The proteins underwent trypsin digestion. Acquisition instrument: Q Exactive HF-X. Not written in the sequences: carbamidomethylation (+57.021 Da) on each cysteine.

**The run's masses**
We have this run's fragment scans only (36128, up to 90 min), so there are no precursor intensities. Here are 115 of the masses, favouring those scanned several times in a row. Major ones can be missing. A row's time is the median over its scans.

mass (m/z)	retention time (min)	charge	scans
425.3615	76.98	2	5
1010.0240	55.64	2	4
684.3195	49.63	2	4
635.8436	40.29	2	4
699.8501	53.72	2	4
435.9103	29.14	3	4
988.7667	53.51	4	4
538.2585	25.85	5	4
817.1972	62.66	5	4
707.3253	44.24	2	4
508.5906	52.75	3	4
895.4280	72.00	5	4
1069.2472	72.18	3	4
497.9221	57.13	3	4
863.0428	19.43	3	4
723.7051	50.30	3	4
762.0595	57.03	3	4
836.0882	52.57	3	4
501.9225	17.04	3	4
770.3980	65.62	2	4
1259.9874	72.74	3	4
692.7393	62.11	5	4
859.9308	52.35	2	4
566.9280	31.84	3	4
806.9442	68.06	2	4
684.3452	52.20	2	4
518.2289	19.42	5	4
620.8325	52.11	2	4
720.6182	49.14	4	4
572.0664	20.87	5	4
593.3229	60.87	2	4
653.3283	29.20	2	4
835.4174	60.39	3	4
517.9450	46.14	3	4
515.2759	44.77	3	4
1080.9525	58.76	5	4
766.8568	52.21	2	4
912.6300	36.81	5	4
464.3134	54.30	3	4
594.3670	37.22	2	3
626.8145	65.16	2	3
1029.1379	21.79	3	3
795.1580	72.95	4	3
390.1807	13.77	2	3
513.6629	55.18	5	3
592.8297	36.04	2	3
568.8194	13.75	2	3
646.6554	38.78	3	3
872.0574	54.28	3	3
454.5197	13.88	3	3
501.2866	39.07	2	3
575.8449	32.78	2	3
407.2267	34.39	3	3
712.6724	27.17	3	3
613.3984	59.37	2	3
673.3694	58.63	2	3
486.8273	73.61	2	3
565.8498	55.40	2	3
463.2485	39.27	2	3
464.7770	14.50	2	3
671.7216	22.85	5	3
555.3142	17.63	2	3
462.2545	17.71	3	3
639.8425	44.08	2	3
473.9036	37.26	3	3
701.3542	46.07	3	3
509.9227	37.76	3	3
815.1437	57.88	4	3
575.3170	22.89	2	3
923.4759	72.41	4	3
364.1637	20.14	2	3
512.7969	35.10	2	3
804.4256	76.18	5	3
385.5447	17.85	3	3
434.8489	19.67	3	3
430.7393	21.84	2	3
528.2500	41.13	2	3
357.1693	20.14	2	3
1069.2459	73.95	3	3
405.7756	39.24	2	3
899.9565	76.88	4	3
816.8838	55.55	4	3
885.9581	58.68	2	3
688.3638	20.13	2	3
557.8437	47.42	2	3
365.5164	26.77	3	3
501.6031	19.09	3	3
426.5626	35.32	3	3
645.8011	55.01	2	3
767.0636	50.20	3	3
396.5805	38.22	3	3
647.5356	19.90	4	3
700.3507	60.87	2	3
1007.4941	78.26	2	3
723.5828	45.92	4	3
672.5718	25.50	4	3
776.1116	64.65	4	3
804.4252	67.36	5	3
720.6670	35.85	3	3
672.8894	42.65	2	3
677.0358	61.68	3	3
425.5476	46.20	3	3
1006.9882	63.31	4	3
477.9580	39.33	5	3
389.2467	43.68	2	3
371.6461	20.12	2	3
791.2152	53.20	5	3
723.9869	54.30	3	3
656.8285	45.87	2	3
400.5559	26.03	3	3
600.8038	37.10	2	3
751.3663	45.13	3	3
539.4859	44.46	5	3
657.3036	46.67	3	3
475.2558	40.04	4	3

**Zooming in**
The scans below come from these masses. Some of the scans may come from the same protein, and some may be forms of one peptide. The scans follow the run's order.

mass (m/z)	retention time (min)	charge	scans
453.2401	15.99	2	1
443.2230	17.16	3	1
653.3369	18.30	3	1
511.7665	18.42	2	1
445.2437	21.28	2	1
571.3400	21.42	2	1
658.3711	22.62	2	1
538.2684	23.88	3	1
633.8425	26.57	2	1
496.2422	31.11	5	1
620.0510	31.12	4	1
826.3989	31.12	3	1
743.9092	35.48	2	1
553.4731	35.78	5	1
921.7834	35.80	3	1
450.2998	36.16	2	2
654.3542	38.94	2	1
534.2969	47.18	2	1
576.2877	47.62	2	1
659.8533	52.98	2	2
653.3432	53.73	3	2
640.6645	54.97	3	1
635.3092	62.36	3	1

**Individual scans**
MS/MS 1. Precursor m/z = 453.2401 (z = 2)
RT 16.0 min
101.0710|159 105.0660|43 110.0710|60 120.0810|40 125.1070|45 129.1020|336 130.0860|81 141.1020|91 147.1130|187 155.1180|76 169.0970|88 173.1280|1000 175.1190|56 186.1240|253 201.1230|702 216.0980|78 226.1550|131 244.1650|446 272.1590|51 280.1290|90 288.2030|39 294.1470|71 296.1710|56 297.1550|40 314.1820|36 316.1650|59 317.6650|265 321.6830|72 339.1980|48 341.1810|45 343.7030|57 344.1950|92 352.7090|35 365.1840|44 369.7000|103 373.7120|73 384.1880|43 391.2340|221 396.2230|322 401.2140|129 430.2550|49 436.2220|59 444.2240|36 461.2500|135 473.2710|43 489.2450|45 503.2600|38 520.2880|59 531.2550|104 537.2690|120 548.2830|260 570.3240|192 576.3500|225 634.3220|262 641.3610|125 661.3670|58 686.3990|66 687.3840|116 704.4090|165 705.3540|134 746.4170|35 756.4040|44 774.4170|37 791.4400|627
Suggested sequence: SLAPTAAM(ox)K
Confidence in the match: 0.99
Labelled peaks:
173.1280,a2
201.1230,b2
244.1650,a3
129.1020,y1-H2O
317.6650,y6(2+)
634.3220,y6
570.3240,y6-CH4SO
147.1130,y1
705.3540,y7
401.2140,y8-NH3(2+)
641.3610,y7-CH4SO
537.2690,y5
130.0860,y1-NH3
294.1470,y2
436.2220,y4
272.1590,b3
341.1810,internal APTA
365.1840,y3
473.2710,y5-CH4SO

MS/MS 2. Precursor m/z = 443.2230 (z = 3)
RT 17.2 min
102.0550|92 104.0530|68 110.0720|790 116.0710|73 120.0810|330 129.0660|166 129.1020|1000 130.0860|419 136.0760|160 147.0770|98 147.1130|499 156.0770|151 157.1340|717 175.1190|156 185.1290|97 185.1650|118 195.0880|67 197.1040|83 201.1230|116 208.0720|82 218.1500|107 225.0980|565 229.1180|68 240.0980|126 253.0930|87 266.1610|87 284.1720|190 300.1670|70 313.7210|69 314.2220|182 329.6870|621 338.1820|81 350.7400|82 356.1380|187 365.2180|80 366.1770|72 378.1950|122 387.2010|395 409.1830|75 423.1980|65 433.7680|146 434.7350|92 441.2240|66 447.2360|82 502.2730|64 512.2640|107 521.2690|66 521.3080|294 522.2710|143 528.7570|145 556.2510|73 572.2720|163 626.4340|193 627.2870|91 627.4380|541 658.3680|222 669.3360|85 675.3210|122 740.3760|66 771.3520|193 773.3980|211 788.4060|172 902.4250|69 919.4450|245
Suggested sequence: ALSHMINNYHK
Confidence in the match: 0.99
Labelled peaks:
129.1020,y1-H2O
110.0720,Imm-H
157.1340,a2
147.1130,y1
130.0860,y1-NH3
919.4450,y7
284.1720,y2
356.1380,internal SHM
788.4060,y6
572.2720,y9(2+)
136.0760,Imm-Y
528.7570,y8(2+)
675.3210,y5
185.1290,b2
266.1610,y2-H2O
447.2360,y3
338.1820,internal LSH
902.4250,y7-NH3
104.0530,Imm-M
441.2240,b8(2+)

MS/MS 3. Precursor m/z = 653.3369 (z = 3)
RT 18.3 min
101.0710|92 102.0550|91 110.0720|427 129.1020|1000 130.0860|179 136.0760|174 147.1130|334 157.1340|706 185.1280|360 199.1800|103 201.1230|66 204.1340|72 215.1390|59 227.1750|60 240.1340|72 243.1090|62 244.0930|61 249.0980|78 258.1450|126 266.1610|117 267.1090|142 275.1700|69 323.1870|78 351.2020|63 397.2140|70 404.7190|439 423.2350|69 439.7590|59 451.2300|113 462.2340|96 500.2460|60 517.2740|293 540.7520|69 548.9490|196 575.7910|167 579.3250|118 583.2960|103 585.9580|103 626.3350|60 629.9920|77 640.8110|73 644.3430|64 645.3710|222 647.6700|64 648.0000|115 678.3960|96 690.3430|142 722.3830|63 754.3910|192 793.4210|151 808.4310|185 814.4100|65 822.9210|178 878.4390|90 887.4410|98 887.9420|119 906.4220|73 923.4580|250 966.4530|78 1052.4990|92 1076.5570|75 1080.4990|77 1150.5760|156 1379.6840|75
Suggested sequence: ALEHKVDLEDYKNQQK
Confidence in the match: 0.99
Labelled peaks:
129.1020,y1-H2O
157.1340,a2
404.7190,y6(2+)
110.0720,Imm-H
185.1280,b2
147.1130,y1
517.2740,y4
923.4580,y7
645.3710,y5
548.9490,y13(3+)
754.3910,y12(2+)
808.4310,y6
130.0860,y1-NH3
822.9210,y13(2+)
136.0760,Imm-Y
575.7910,b10(2+)
1150.5760,b10
793.4210,b7
267.1090,internal EH
690.3430,y11(2+)
258.1450,y2-NH3
887.9420,y14(2+) 13C
579.3250,b5
266.1610,internal HK
451.2300,b4
583.2960,y9(2+)
887.4410,y14(2+)
462.2340,y7(2+)
678.3960,b6
1052.4990,y8
101.0710,Imm-Q
102.0550,Imm-E
878.4390,y14-H2O(2+)
323.1870,y5(2+)
249.0980,internal EH-H2O
1379.6840,y11
640.8110,y10(2+)
397.2140,b7(2+)
423.2350,a4
275.1700,y2
814.4100,y13-NH3(2+)
243.1090,internal NQ
500.2460,y4-NH3

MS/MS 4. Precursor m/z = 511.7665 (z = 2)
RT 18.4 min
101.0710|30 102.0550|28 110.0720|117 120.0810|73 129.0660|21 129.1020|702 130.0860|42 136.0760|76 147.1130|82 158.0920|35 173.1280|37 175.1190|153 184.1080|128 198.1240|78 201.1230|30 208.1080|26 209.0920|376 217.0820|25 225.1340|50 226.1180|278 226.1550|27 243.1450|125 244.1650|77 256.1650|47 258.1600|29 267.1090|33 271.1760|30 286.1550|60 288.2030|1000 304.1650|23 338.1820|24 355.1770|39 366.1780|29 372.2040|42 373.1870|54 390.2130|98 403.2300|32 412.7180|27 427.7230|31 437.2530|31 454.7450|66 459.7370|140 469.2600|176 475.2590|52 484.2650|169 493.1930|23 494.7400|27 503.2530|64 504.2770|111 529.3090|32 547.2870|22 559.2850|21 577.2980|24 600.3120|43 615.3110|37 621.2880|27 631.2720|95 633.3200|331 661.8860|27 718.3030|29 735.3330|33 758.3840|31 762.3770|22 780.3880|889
Suggested sequence: NKFETDLR
Confidence in the match: 0.99
Labelled peaks:
288.2030,y2
780.3880,y6
633.3200,y5
226.1180,b2-NH3
175.1190,y1
243.1450,b2
504.2770,y4
390.2130,b3
120.0810,Imm-F
454.7450,y7(2+)
503.2530,parent-NH3(2+)
373.1870,b3-NH3
225.1340,b2-H2O
372.2040,b3-H2O
615.3110,y5-H2O
158.0920,y1-NH3
735.3330,b6
403.2300,y3
271.1760,y2-NH3
718.3030,b6-NH3
102.0550,Imm-E
217.0820,internal TD
493.1930,internal FETD
762.3770,y6-H2O

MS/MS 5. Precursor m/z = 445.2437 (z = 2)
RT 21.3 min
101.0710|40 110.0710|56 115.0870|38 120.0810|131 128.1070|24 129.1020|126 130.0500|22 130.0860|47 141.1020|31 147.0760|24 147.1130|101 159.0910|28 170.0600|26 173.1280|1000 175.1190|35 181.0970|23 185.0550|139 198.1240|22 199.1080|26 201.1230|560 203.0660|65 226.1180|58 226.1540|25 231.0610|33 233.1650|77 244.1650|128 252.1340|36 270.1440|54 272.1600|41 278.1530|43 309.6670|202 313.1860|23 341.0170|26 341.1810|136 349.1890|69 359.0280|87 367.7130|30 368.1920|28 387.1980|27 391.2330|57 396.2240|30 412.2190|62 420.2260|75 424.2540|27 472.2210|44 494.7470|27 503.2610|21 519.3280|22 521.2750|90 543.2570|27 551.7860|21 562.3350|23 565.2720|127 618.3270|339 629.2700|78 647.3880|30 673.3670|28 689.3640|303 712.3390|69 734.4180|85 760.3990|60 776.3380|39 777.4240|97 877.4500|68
Compared with scan 1, the neutral mass is about 15.99 Da lighter. The peaks in common include that scan's b2, b3 and y1. Shifted by that mass: scan 1's y2 to 278.1530, y3 to 349.1890, y4 to 420.2260, y5 to 521.2750, y6 to 618.3270.
Suggested sequence: SLAPTAAMK
Confidence in the match: 0.99
Labelled peaks:
173.1280,a2
201.1230,b2
618.3270,y6
689.3640,y7
309.6670,y6(2+)
341.1810,internal APTA
244.1650,a3
129.1020,y1-H2O
147.1130,y1
521.2750,y5
420.2260,y4
349.1890,y3
270.1440,internal APT
130.0860,y1-NH3
472.2210,internal PTAAM
278.1530,y2
272.1600,b3
252.1340,y5-H2O(2+)
199.1080,internal PT
181.0970,internal PT-H2O
503.2610,y5-H2O

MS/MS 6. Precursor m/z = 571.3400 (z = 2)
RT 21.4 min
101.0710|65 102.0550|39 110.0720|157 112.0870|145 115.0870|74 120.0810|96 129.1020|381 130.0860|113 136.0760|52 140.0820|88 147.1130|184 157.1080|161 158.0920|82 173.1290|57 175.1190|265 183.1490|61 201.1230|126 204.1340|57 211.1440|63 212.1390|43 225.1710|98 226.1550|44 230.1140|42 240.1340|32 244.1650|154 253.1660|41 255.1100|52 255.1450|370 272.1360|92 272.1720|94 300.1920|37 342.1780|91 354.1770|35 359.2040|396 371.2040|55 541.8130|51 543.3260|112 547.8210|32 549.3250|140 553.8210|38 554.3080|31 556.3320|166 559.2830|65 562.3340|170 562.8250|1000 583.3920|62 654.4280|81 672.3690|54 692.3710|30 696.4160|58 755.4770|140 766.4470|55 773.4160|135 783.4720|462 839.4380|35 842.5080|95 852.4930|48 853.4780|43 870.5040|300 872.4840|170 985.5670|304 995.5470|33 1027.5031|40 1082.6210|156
Suggested sequence: RLVTLAESPR
Confidence in the match: 0.99
Labelled peaks:
562.8250,parent-NH3(2+)
783.4720,b7
359.2040,y3
255.1450,y2-NH3
985.5670,y9
870.5040,b8
175.1190,y1
562.3340,parent-H2O(2+)
872.4840,y8
157.1080,y1-H2O
112.0870,Imm-R-NH3
755.4770,a7
773.4160,y7
201.1230,internal VT
842.5080,a8
272.1720,y2
342.1780,y3-NH3
158.0920,y1-NH3
654.4280,b6
559.2830,y5
583.3920,b5
173.1290,internal VT-CO
766.4470,b7-NH3
672.3690,y6
852.4930,b8-H2O
853.4780,b8-NH3
253.1660,b2-NH3
102.0550,Imm-E

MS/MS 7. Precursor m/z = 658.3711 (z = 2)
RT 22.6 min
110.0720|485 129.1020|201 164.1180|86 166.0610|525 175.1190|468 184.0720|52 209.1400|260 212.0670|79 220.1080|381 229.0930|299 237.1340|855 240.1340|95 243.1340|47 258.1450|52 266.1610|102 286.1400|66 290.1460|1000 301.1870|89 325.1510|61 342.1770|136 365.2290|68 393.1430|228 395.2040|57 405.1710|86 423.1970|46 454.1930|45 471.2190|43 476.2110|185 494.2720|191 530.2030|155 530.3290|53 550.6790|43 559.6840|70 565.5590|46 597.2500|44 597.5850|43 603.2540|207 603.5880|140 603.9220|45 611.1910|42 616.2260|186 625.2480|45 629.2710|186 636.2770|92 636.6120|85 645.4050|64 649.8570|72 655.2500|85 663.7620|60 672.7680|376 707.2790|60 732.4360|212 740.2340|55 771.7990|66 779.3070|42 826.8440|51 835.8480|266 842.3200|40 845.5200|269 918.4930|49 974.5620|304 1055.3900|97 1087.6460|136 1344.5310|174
Suggested sequence: NNLELSTQLRK
Confidence in the match: 0.99
Labelled peaks:
974.5620,y8
229.0930,b2
845.5200,y7
732.4360,y6
129.1020,y1-H2O
342.1770,b3
1087.6460,y9
212.0670,b2-NH3
649.8570,parent-NH3(2+)
645.4050,y5
325.1510,b3-NH3
454.1930,b4-NH3
471.2190,b4

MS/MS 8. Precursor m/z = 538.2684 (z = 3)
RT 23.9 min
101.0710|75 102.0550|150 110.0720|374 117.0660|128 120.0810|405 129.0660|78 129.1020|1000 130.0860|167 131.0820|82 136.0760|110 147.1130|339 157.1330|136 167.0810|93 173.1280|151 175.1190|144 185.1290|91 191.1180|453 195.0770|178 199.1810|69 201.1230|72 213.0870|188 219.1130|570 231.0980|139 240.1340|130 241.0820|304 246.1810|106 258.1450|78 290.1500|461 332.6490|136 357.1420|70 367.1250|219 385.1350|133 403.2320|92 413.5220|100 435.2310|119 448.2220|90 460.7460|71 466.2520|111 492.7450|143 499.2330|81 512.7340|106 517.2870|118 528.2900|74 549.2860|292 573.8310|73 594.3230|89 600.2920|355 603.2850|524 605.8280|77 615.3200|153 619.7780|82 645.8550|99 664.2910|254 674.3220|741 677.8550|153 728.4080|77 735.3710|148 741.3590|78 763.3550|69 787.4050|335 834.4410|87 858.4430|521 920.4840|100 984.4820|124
Suggested sequence: EEGSLLDKM(ox)QGYVK
Confidence in the match: 0.99
Labelled peaks:
129.1020,y1-H2O
147.1130,y1
241.0820,b2-H2O
549.2860,y9(2+)
130.0860,y1-NH3
677.8550,y12(2+)
102.0550,a1
492.7450,y8(2+)
231.0980,a2
385.1350,b4-H2O
240.1340,internal GSL-H2O
984.4820,y8
435.2310,y7(2+)
517.2870,y9-CH4SO(2+)
136.0760,Imm-Y
246.1810,y2
920.4840,y8-CH4SO
645.8550,y12-CH4SO(2+)
403.2320,y7-CH4SO(2+)
448.2220,internal QGYV
594.3230,y5
741.3590,y6
258.1450,internal GSL
605.8280,y10(2+)
101.0710,Imm-Q
573.8310,y10-CH4SO(2+)
460.7460,y8-CH4SO(2+)

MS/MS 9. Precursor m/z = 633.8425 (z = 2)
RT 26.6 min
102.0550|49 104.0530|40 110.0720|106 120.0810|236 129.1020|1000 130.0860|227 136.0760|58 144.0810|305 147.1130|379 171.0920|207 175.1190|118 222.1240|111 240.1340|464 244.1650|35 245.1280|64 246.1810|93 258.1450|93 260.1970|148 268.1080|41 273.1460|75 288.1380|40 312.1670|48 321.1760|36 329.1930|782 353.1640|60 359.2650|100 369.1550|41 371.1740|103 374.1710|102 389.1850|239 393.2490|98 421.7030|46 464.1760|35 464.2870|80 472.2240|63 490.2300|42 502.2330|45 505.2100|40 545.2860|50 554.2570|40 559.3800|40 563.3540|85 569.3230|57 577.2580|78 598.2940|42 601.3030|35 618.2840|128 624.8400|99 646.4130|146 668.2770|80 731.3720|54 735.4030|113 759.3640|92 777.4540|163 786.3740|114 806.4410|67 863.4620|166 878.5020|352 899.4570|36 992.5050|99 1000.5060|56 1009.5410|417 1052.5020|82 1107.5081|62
Suggested sequence: EKMTMSTVVLK
Confidence in the match: 0.99
Labelled peaks:
129.1020,y1-H2O
240.1340,b2-H2O
1009.5410,y9
147.1130,y1
878.5020,y8
389.1850,b3
130.0860,y1-NH3
777.4540,y7
260.1970,y2
646.4130,y6
371.1740,b3-H2O
359.2650,y3
624.8400,parent-H2O(2+)
258.1450,b2
472.2240,b4-H2O
569.3230,y10(2+)
102.0550,a1
490.2300,b4
559.3800,y5
104.0530,Imm-M

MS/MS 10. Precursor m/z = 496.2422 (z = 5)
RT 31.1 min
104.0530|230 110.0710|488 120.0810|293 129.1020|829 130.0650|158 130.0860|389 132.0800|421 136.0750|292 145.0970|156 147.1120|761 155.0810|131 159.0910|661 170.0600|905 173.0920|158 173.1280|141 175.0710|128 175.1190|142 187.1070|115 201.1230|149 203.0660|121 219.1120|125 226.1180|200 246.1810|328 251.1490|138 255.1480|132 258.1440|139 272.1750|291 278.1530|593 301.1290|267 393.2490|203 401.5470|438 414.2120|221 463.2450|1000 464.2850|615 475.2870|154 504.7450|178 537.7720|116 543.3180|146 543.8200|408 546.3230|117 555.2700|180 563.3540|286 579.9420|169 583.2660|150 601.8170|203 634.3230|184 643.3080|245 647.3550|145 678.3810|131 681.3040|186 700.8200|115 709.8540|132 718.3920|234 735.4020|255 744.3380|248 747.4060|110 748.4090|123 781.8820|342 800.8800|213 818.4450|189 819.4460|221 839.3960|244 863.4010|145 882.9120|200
Suggested sequence: WIYHLSDGSTDLRTEGRPDMK
Confidence in the match: 0.90
Labelled peaks:
129.1020,y1-H2O
147.1120,y1
159.0910,Imm-W
278.1530,y2
110.0710,Imm-H
401.5470,y10(3+)
130.0860,y1-NH3
781.8820,y14(2+)
136.0750,Imm-Y
272.1750,a2
839.3960,y15(2+)
104.0530,Imm-M
414.2120,internal IYH
601.8170,y10(2+)
882.9120,y16(2+)
709.8540,y12(2+)

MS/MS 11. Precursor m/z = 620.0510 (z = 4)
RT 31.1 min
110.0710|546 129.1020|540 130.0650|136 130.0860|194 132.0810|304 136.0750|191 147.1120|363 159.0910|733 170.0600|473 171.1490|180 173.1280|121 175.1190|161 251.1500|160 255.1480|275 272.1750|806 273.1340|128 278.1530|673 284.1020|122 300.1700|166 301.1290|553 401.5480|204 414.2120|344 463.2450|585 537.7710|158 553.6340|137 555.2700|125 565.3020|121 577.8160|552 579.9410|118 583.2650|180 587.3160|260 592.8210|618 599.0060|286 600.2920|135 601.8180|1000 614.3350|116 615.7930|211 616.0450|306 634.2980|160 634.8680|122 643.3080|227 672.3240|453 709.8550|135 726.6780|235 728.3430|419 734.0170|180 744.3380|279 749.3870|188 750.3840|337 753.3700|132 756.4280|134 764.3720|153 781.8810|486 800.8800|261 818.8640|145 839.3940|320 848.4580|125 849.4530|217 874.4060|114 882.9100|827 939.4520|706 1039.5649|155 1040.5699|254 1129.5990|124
Same neutral mass as scan 10, in a different charge state and at about the same time. Recurring here: that scan's y1, y2, y10(2+), y10(3+), y12(2+), y14(2+), y15(2+) and y16(2+).
Suggested sequence: WIYHLSDGSTDLRTEGRPDMK
Confidence in the match: 0.99
Labelled peaks:
601.8180,y10(2+)
882.9100,y16(2+)
272.1750,a2
159.0910,Imm-W
939.4520,y17(2+)
278.1530,y2
301.1290,internal YH
110.0710,Imm-H
129.1020,y1-H2O
781.8810,y14(2+)
672.3240,y18(3+)
147.1120,y1
414.2120,internal IYH
839.3940,y15(2+)
616.0450,parent-NH3(4+) 13C
726.6780,y19(3+)
615.7930,parent-NH3(4+)
401.5480,y10(3+)
130.0860,y1-NH3
136.0750,Imm-Y
734.0170,b19(3+)
300.1700,b2
251.1500,internal HL
764.3720,y20(3+)
600.2920,b4
709.8550,y12(2+)
753.3700,y13(2+)
273.1340,internal YH-CO

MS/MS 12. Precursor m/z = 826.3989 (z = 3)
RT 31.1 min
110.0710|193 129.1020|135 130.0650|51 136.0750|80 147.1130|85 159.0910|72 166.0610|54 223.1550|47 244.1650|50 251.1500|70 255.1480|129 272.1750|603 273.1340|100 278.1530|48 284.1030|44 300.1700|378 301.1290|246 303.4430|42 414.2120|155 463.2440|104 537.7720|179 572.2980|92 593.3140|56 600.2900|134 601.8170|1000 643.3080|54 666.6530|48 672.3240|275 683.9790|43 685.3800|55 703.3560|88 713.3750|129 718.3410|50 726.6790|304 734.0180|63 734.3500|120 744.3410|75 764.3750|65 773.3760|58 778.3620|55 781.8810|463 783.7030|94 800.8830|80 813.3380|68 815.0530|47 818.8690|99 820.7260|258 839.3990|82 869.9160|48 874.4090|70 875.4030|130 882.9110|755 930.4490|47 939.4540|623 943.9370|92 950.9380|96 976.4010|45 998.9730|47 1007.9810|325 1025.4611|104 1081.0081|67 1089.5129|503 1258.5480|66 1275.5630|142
Same neutral mass as scan 11, at another charge and at about the same time. The peaks in common include scan 11's y10(2+), y14(2+), y15(2+), y16(2+), y17(2+), y18(3+), y19(3+) and y20(3+).
Suggested sequence: WIYHLSDGSTDLRTEGRPDMK
Confidence in the match: 0.99
Labelled peaks:
601.8170,y10(2+)
882.9110,y16(2+)
939.4540,y17(2+)
272.1750,a2
1089.5129,y19(2+)
781.8810,y14(2+)
300.1700,b2
1007.9810,y18(2+)
726.6790,y19(3+)
672.3240,y18(3+)
820.7260,parent-NH3(3+)
301.1290,internal YH
110.0710,Imm-H
414.2120,internal IYH
1275.5630,b11
129.1020,y1-H2O
600.2900,b4
713.3750,b5
273.1340,internal YH-CO
572.2980,a4
703.3560,y6
147.1130,y1
839.3990,y15(2+)
136.0750,Imm-Y
159.0910,Imm-W
251.1500,internal HL
1081.0081,y19-NH3(2+)
764.3750,y20(3+)
773.3760,y14-NH3(2+)
685.3800,a5
278.1530,y2
223.1550,internal HL-CO
998.9730,y18-H2O(2+)
930.4490,y17-H2O(2+)

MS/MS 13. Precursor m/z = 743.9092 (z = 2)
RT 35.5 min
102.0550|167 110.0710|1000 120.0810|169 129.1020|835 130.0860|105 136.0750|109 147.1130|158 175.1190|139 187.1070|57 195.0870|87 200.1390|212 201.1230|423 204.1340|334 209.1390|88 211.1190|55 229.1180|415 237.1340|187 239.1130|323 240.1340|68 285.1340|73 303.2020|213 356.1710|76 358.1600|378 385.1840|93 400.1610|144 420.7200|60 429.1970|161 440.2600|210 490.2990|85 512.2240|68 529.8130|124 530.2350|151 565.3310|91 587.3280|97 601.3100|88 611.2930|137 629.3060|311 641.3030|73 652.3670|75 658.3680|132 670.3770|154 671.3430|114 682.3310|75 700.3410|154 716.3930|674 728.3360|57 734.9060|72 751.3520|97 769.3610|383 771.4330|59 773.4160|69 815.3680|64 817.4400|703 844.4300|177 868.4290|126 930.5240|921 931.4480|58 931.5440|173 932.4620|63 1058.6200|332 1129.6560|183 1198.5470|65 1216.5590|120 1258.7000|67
Suggested sequence: DLEAKLTPETLTR
Confidence in the match: 0.99
Labelled peaks:
930.5240,y8
817.4400,y7
716.3930,y6
201.1230,a2
229.1180,b2
358.1600,b3
1058.6200,y9
1129.6560,y10
102.0550,Imm-E
429.1970,b4
670.3770,b6
175.1190,y1
529.8130,y9(2+)
565.3310,y10(2+)
490.2990,y4
652.3670,b6-H2O
734.9060,parent-H2O(2+)
1258.7000,y11

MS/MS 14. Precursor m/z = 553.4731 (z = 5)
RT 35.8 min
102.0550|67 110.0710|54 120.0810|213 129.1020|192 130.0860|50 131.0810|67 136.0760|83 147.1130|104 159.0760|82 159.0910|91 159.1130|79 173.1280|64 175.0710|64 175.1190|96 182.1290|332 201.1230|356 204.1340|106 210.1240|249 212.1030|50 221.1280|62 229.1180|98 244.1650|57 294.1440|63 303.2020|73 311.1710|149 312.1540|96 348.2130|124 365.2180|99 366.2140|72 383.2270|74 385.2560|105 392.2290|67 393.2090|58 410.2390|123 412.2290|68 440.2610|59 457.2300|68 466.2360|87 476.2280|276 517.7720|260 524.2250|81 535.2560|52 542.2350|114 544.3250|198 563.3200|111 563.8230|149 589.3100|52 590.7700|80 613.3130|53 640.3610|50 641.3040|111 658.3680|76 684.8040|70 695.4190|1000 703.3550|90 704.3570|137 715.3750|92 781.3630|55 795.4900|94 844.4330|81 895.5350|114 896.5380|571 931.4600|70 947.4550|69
Suggested sequence: AAVKGHGAINDLTFTEEVDMKEMEK
Confidence in the match: 0.60
Labelled peaks:
517.7720,b11(2+)
120.0810,Imm-F
129.1020,y1-H2O
311.1710,b7(2+)
410.2390,b5-NH3
147.1130,y1
684.8040,y11(2+)
102.0550,Imm-E
110.0710,Imm-H
130.0860,y1-NH3

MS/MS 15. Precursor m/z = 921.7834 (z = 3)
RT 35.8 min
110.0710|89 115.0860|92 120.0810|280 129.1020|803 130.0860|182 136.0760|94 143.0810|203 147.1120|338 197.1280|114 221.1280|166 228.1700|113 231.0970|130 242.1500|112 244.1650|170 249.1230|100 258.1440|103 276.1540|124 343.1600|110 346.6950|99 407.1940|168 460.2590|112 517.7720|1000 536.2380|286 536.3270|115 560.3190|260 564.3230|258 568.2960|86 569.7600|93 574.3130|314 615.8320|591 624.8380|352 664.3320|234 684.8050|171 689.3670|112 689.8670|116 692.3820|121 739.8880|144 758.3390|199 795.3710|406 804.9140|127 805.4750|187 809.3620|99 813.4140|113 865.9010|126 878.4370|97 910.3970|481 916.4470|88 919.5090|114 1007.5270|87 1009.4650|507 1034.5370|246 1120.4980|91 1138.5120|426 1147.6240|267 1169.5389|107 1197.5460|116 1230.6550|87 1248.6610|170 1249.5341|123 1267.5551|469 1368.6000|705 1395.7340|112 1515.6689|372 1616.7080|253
Suggested sequence: AAVKGHGAINDLTFTEEVDMKEMEK
Confidence in the match: 0.99
Labelled peaks:
517.7720,b11(2+)
129.1020,y1-H2O
1368.6000,y11
615.8320,b13-H2O(2+)
1009.4650,y8
910.3970,y7
1267.5551,y10
1138.5120,y9
795.3710,y6
1515.6689,y12
624.8380,b13(2+)
147.1120,y1
574.3130,b12(2+)
536.2380,y4
120.0810,Imm-F
1147.6240,b12
564.3230,b6
1616.7080,y13
1034.5370,b11
664.3320,y5
143.0810,b2
758.3390,y12(2+)
805.4750,b9
130.0860,y1-NH3
684.8050,y11(2+)
1248.6610,b13
407.1940,y3
221.1280,internal TF-CO
739.8880,b15-H2O(2+)
231.0970,internal TE
804.9140,b16-NH3(2+)
276.1540,y2
1249.5341,y10-H2O
692.3820,b8
1197.5460,y21(2+)
689.8670,b14-NH3(2+)
536.3270,a6
919.5090,b10
813.4140,b16(2+)
228.1700,internal VK
689.3670,b14-H2O(2+)
460.2590,b10(2+)
1395.7340,b14
242.1500,b3
343.1600,internal IND
258.1440,y2-H2O
249.1230,internal TF
346.6950,b8(2+)
569.7600,y9(2+)
115.0860,a2
1120.4980,y9-H2O
110.0710,Imm-H
1230.6550,b13-H2O

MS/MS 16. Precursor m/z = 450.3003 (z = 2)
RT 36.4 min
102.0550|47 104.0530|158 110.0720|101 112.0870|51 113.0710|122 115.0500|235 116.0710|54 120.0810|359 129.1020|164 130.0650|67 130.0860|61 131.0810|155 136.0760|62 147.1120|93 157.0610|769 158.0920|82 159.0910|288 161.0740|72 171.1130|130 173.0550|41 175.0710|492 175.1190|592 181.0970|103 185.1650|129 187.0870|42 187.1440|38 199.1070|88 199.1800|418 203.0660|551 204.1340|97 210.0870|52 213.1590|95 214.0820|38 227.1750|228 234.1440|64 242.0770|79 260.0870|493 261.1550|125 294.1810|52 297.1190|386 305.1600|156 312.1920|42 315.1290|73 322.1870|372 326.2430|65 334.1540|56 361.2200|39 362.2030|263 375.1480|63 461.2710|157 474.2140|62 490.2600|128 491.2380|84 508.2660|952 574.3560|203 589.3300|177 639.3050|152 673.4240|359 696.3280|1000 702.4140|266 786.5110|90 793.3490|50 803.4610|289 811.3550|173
Suggested sequence: LLVLVTGGK
Confidence in the match: 0.99
Labelled peaks:
199.1800,a2
673.4240,y7
362.2030,y4
227.1750,b2
574.3560,y6
129.1020,y1-H2O
461.2710,y5
261.1550,y3
204.1340,y2
147.1120,y1
786.5110,y8
326.2430,b3
130.0860,y1-NH3
Likely also present: SDGMWFR, 2+, precursor 449.70. Ions: y1 175.1190, b2 203.0660, b3 260.0870, y2 322.1870, y3 508.2660, y4 639.3050, y5 696.3280, y6 811.3550

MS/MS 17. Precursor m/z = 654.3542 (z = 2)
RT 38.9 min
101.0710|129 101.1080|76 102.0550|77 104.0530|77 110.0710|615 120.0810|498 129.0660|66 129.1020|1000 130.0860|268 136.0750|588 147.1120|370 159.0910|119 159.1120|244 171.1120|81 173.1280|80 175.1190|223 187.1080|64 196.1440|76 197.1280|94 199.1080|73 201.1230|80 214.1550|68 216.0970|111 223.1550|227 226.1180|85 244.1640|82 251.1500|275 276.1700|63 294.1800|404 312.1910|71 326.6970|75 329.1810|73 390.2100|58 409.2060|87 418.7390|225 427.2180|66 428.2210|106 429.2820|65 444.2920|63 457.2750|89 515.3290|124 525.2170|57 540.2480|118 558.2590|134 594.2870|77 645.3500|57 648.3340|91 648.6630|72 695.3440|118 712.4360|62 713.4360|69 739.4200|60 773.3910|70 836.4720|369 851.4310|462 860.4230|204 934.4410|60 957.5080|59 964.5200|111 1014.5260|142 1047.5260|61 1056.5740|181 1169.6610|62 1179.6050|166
Suggested sequence: KSQLPTIMDFK
Confidence in the match: 0.99
Labelled peaks:
129.1020,y1-H2O
120.0810,Imm-F
851.4310,y7
294.1800,y2
147.1120,y1
130.0860,y1-NH3
1179.6050,y10
1014.5260,b9
558.2590,internal PTIMD
101.0710,Imm-Q
540.2480,y4
964.5200,y8
457.2750,b4
409.2060,y3
104.0530,Imm-M
101.1080,a1
199.1080,b2-NH3
329.1810,internal SQL
312.1910,internal LPT
429.2820,a4
276.1700,y2-H2O
645.3500,parent-H2O(2+)

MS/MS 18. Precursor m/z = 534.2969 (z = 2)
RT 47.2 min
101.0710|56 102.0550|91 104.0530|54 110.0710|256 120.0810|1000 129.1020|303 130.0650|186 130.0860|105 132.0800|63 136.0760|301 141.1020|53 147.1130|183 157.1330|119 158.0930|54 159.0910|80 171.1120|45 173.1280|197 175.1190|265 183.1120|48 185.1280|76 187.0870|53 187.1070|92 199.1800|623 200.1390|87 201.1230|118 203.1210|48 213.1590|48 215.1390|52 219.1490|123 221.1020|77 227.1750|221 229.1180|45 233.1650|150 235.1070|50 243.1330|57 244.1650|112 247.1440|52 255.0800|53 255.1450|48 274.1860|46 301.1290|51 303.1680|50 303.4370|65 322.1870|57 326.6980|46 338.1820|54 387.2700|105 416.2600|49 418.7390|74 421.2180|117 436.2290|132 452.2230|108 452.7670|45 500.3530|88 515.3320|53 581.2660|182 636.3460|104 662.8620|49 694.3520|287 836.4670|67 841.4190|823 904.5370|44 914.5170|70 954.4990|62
Suggested sequence: LIFLENYR
Confidence in the match: 0.99
Labelled peaks:
120.0810,Imm-F
841.4190,y6
199.1800,a2
136.0760,Imm-Y
694.3520,y5
175.1190,y1
227.1750,b2
581.2660,y4
421.2180,y6(2+)
452.2230,y3
102.0550,Imm-E
954.4990,y7
243.1330,internal LE
338.1820,y2
158.0930,y1-NH3
215.1390,internal LE-CO

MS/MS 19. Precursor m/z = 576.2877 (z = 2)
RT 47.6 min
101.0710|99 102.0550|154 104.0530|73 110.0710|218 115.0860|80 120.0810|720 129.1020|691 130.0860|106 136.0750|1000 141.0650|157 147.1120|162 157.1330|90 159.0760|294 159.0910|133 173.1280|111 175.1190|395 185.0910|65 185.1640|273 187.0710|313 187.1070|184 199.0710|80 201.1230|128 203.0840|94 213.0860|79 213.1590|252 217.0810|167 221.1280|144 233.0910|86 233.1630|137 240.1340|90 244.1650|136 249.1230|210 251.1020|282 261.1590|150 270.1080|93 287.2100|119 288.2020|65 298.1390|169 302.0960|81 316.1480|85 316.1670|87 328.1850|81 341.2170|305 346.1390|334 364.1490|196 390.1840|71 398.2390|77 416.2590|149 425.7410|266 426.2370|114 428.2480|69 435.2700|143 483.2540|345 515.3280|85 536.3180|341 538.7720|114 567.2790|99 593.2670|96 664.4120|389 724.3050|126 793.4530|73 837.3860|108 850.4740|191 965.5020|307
Suggested sequence: GEDGEKTFLR
Confidence in the match: 0.99
Labelled peaks:
120.0810,Imm-F
175.1190,y1
664.4120,y5
483.2540,y8(2+)
536.3180,y4
187.0710,b2
965.5020,y8
159.0760,a2
425.7410,y7(2+)
850.4740,y7
102.0550,Imm-E
435.2700,y3
538.7720,y9-H2O(2+)
567.2790,parent-H2O(2+)
302.0960,b3
793.4530,y6
288.2020,y2

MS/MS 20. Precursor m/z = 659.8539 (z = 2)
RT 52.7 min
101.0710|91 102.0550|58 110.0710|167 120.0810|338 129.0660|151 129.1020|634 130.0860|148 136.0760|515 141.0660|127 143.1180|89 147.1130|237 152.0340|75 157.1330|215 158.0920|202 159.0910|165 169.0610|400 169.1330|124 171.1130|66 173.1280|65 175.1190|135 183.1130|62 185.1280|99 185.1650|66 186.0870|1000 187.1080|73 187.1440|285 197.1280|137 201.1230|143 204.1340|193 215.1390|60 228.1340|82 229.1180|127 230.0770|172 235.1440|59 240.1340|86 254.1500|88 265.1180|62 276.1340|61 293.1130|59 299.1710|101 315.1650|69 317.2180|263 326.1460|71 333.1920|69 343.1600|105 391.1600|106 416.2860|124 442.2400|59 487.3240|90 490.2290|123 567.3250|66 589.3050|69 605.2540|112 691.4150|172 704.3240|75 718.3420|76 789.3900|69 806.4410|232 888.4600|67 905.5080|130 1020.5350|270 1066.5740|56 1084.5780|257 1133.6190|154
Suggested sequence: GQIDVDGFAVLGK
Confidence in the match: 0.99
Labelled peaks:
186.0870,b2
129.1020,y1-H2O
169.0610,b2-NH3
120.0810,Imm-F
1020.5350,y10
317.2180,y3
147.1130,y1
806.4410,y8
158.0920,a2
204.1340,y2
691.4150,y7
1133.6190,y11
130.0860,y1-NH3
201.1230,internal ID-CO
905.5080,y9
229.1180,internal ID
416.2860,y4
391.1600,internal DGFA
299.1710,b3
101.0710,Imm-Q
487.3240,y5
143.1180,internal AV-CO
187.1080,y2-NH3
171.1130,internal AV
276.1340,internal GFA

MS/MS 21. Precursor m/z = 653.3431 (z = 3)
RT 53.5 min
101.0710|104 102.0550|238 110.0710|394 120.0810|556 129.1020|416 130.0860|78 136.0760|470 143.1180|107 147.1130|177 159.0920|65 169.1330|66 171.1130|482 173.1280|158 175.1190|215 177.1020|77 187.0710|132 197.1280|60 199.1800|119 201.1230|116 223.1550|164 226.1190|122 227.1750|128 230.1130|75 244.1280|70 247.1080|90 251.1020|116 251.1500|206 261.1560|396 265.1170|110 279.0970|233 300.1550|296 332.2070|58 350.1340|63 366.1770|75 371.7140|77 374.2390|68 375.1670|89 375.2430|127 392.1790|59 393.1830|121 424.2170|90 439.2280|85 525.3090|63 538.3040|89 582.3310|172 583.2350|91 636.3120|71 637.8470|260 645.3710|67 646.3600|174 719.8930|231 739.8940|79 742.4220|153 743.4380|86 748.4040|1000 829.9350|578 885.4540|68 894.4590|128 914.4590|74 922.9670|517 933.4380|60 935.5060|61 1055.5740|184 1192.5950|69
Suggested sequence: LGEYGFQNELIVRYTR
Confidence in the match: 0.99
Labelled peaks:
748.4040,y12(2+)
829.9350,y13(2+)
120.0810,Imm-F
922.9670,y15(2+)
171.1130,b2
136.0760,Imm-Y
300.1550,b3
637.8470,y10-NH3(2+)
102.0550,Imm-E
719.8930,y11(2+)
175.1190,y1
646.3600,y10(2+)
582.3310,y9(2+)
187.0710,internal GE
227.1750,internal LI
894.4590,y14(2+)
199.1800,internal LI-CO
265.1170,internal YT
143.1180,a2
101.0710,Imm-Q
247.1080,internal YT-H2O
439.2280,y3
739.8940,y12-NH3(2+)
914.4590,y15-NH3(2+)
885.4540,y14-H2O(2+)
525.3090,y8(2+)
350.1340,internal GEY

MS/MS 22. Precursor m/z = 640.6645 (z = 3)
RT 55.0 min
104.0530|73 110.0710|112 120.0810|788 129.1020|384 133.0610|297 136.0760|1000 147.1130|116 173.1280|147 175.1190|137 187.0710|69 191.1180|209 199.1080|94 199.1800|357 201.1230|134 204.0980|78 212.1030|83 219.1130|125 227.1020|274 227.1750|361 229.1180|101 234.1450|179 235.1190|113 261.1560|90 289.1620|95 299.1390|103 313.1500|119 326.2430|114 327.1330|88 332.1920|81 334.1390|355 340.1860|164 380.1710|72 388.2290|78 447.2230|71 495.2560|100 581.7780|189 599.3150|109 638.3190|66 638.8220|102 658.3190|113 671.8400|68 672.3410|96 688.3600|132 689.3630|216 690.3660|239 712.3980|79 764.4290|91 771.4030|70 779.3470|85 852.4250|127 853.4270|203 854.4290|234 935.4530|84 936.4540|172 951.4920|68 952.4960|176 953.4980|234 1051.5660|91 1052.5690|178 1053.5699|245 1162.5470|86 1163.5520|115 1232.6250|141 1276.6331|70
Suggested sequence: FADLIQSGTFQLHLDSK
Confidence in the match: 0.99
Labelled peaks:
120.0810,Imm-F
129.1020,y1-H2O
334.1390,b3
191.1180,a2
234.1450,y2
1232.6250,y11
688.3600,b6
219.1130,b2
147.1130,y1
110.0710,Imm-H
599.3150,y5
672.3410,y12-H2O(2+) 13C
712.3980,y6
447.2230,b4
671.8400,y12-H2O(2+)

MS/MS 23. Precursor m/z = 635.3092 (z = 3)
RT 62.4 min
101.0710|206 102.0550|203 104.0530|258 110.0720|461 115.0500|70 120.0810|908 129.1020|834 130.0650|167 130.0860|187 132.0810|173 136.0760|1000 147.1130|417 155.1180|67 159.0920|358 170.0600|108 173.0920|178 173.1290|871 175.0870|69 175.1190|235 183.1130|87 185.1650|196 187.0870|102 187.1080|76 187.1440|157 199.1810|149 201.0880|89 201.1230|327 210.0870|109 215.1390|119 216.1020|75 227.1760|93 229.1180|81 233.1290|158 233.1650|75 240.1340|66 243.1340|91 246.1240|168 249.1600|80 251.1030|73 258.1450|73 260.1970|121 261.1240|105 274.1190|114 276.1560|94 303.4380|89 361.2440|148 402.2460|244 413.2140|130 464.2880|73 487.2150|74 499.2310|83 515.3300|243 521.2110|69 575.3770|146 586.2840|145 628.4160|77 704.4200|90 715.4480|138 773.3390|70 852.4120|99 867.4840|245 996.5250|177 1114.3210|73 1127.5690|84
Suggested sequence: SWTAAPYMEYETLTLK
Confidence in the match: 0.98
Labelled peaks:
136.0760,Imm-Y
129.1020,y1-H2O
147.1130,y1
159.0920,Imm-W
104.0530,Imm-M
867.4840,y7
102.0550,Imm-E
130.0860,y1-NH3
996.5250,y8
246.1240,a2
361.2440,y3
575.3770,y5
260.1970,y2
274.1190,b2
704.4200,y6
1127.5690,y9
499.2310,b5-H2O
521.2110,internal PYME
240.1340,internal AAP

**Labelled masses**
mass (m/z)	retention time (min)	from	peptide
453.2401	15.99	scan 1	SLAPTAAM(ox)K
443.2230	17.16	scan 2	ALSHMINNYHK
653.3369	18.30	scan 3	ALEHKVDLEDYKNQQK
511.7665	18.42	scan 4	NKFETDLR
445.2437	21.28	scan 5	SLAPTAAMK
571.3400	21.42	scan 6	RLVTLAESPR
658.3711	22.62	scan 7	NNLELSTQLRK
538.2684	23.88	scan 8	EEGSLLDKM(ox)QGYVK
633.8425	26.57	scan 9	EKMTMSTVVLK
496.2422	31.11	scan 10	WIYHLSDGSTDLRTEGRPDMK
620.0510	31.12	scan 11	WIYHLSDGSTDLRTEGRPDMK
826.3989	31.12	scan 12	WIYHLSDGSTDLRTEGRPDMK
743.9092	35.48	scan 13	DLEAKLTPETLTR
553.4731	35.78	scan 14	AAVKGHGAINDLTFTEEVDMKEMEK (uncertain)
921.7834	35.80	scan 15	AAVKGHGAINDLTFTEEVDMKEMEK
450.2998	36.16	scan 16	LLVLVTGGK
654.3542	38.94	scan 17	KSQLPTIMDFK
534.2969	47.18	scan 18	LIFLENYR
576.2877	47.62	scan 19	GEDGEKTFLR
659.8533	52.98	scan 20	GQIDVDGFAVLGK
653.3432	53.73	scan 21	LGEYGFQNELIVRYTR
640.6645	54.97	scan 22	FADLIQSGTFQLHLDSK
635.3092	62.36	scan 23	SWTAAPYMEYETLTLK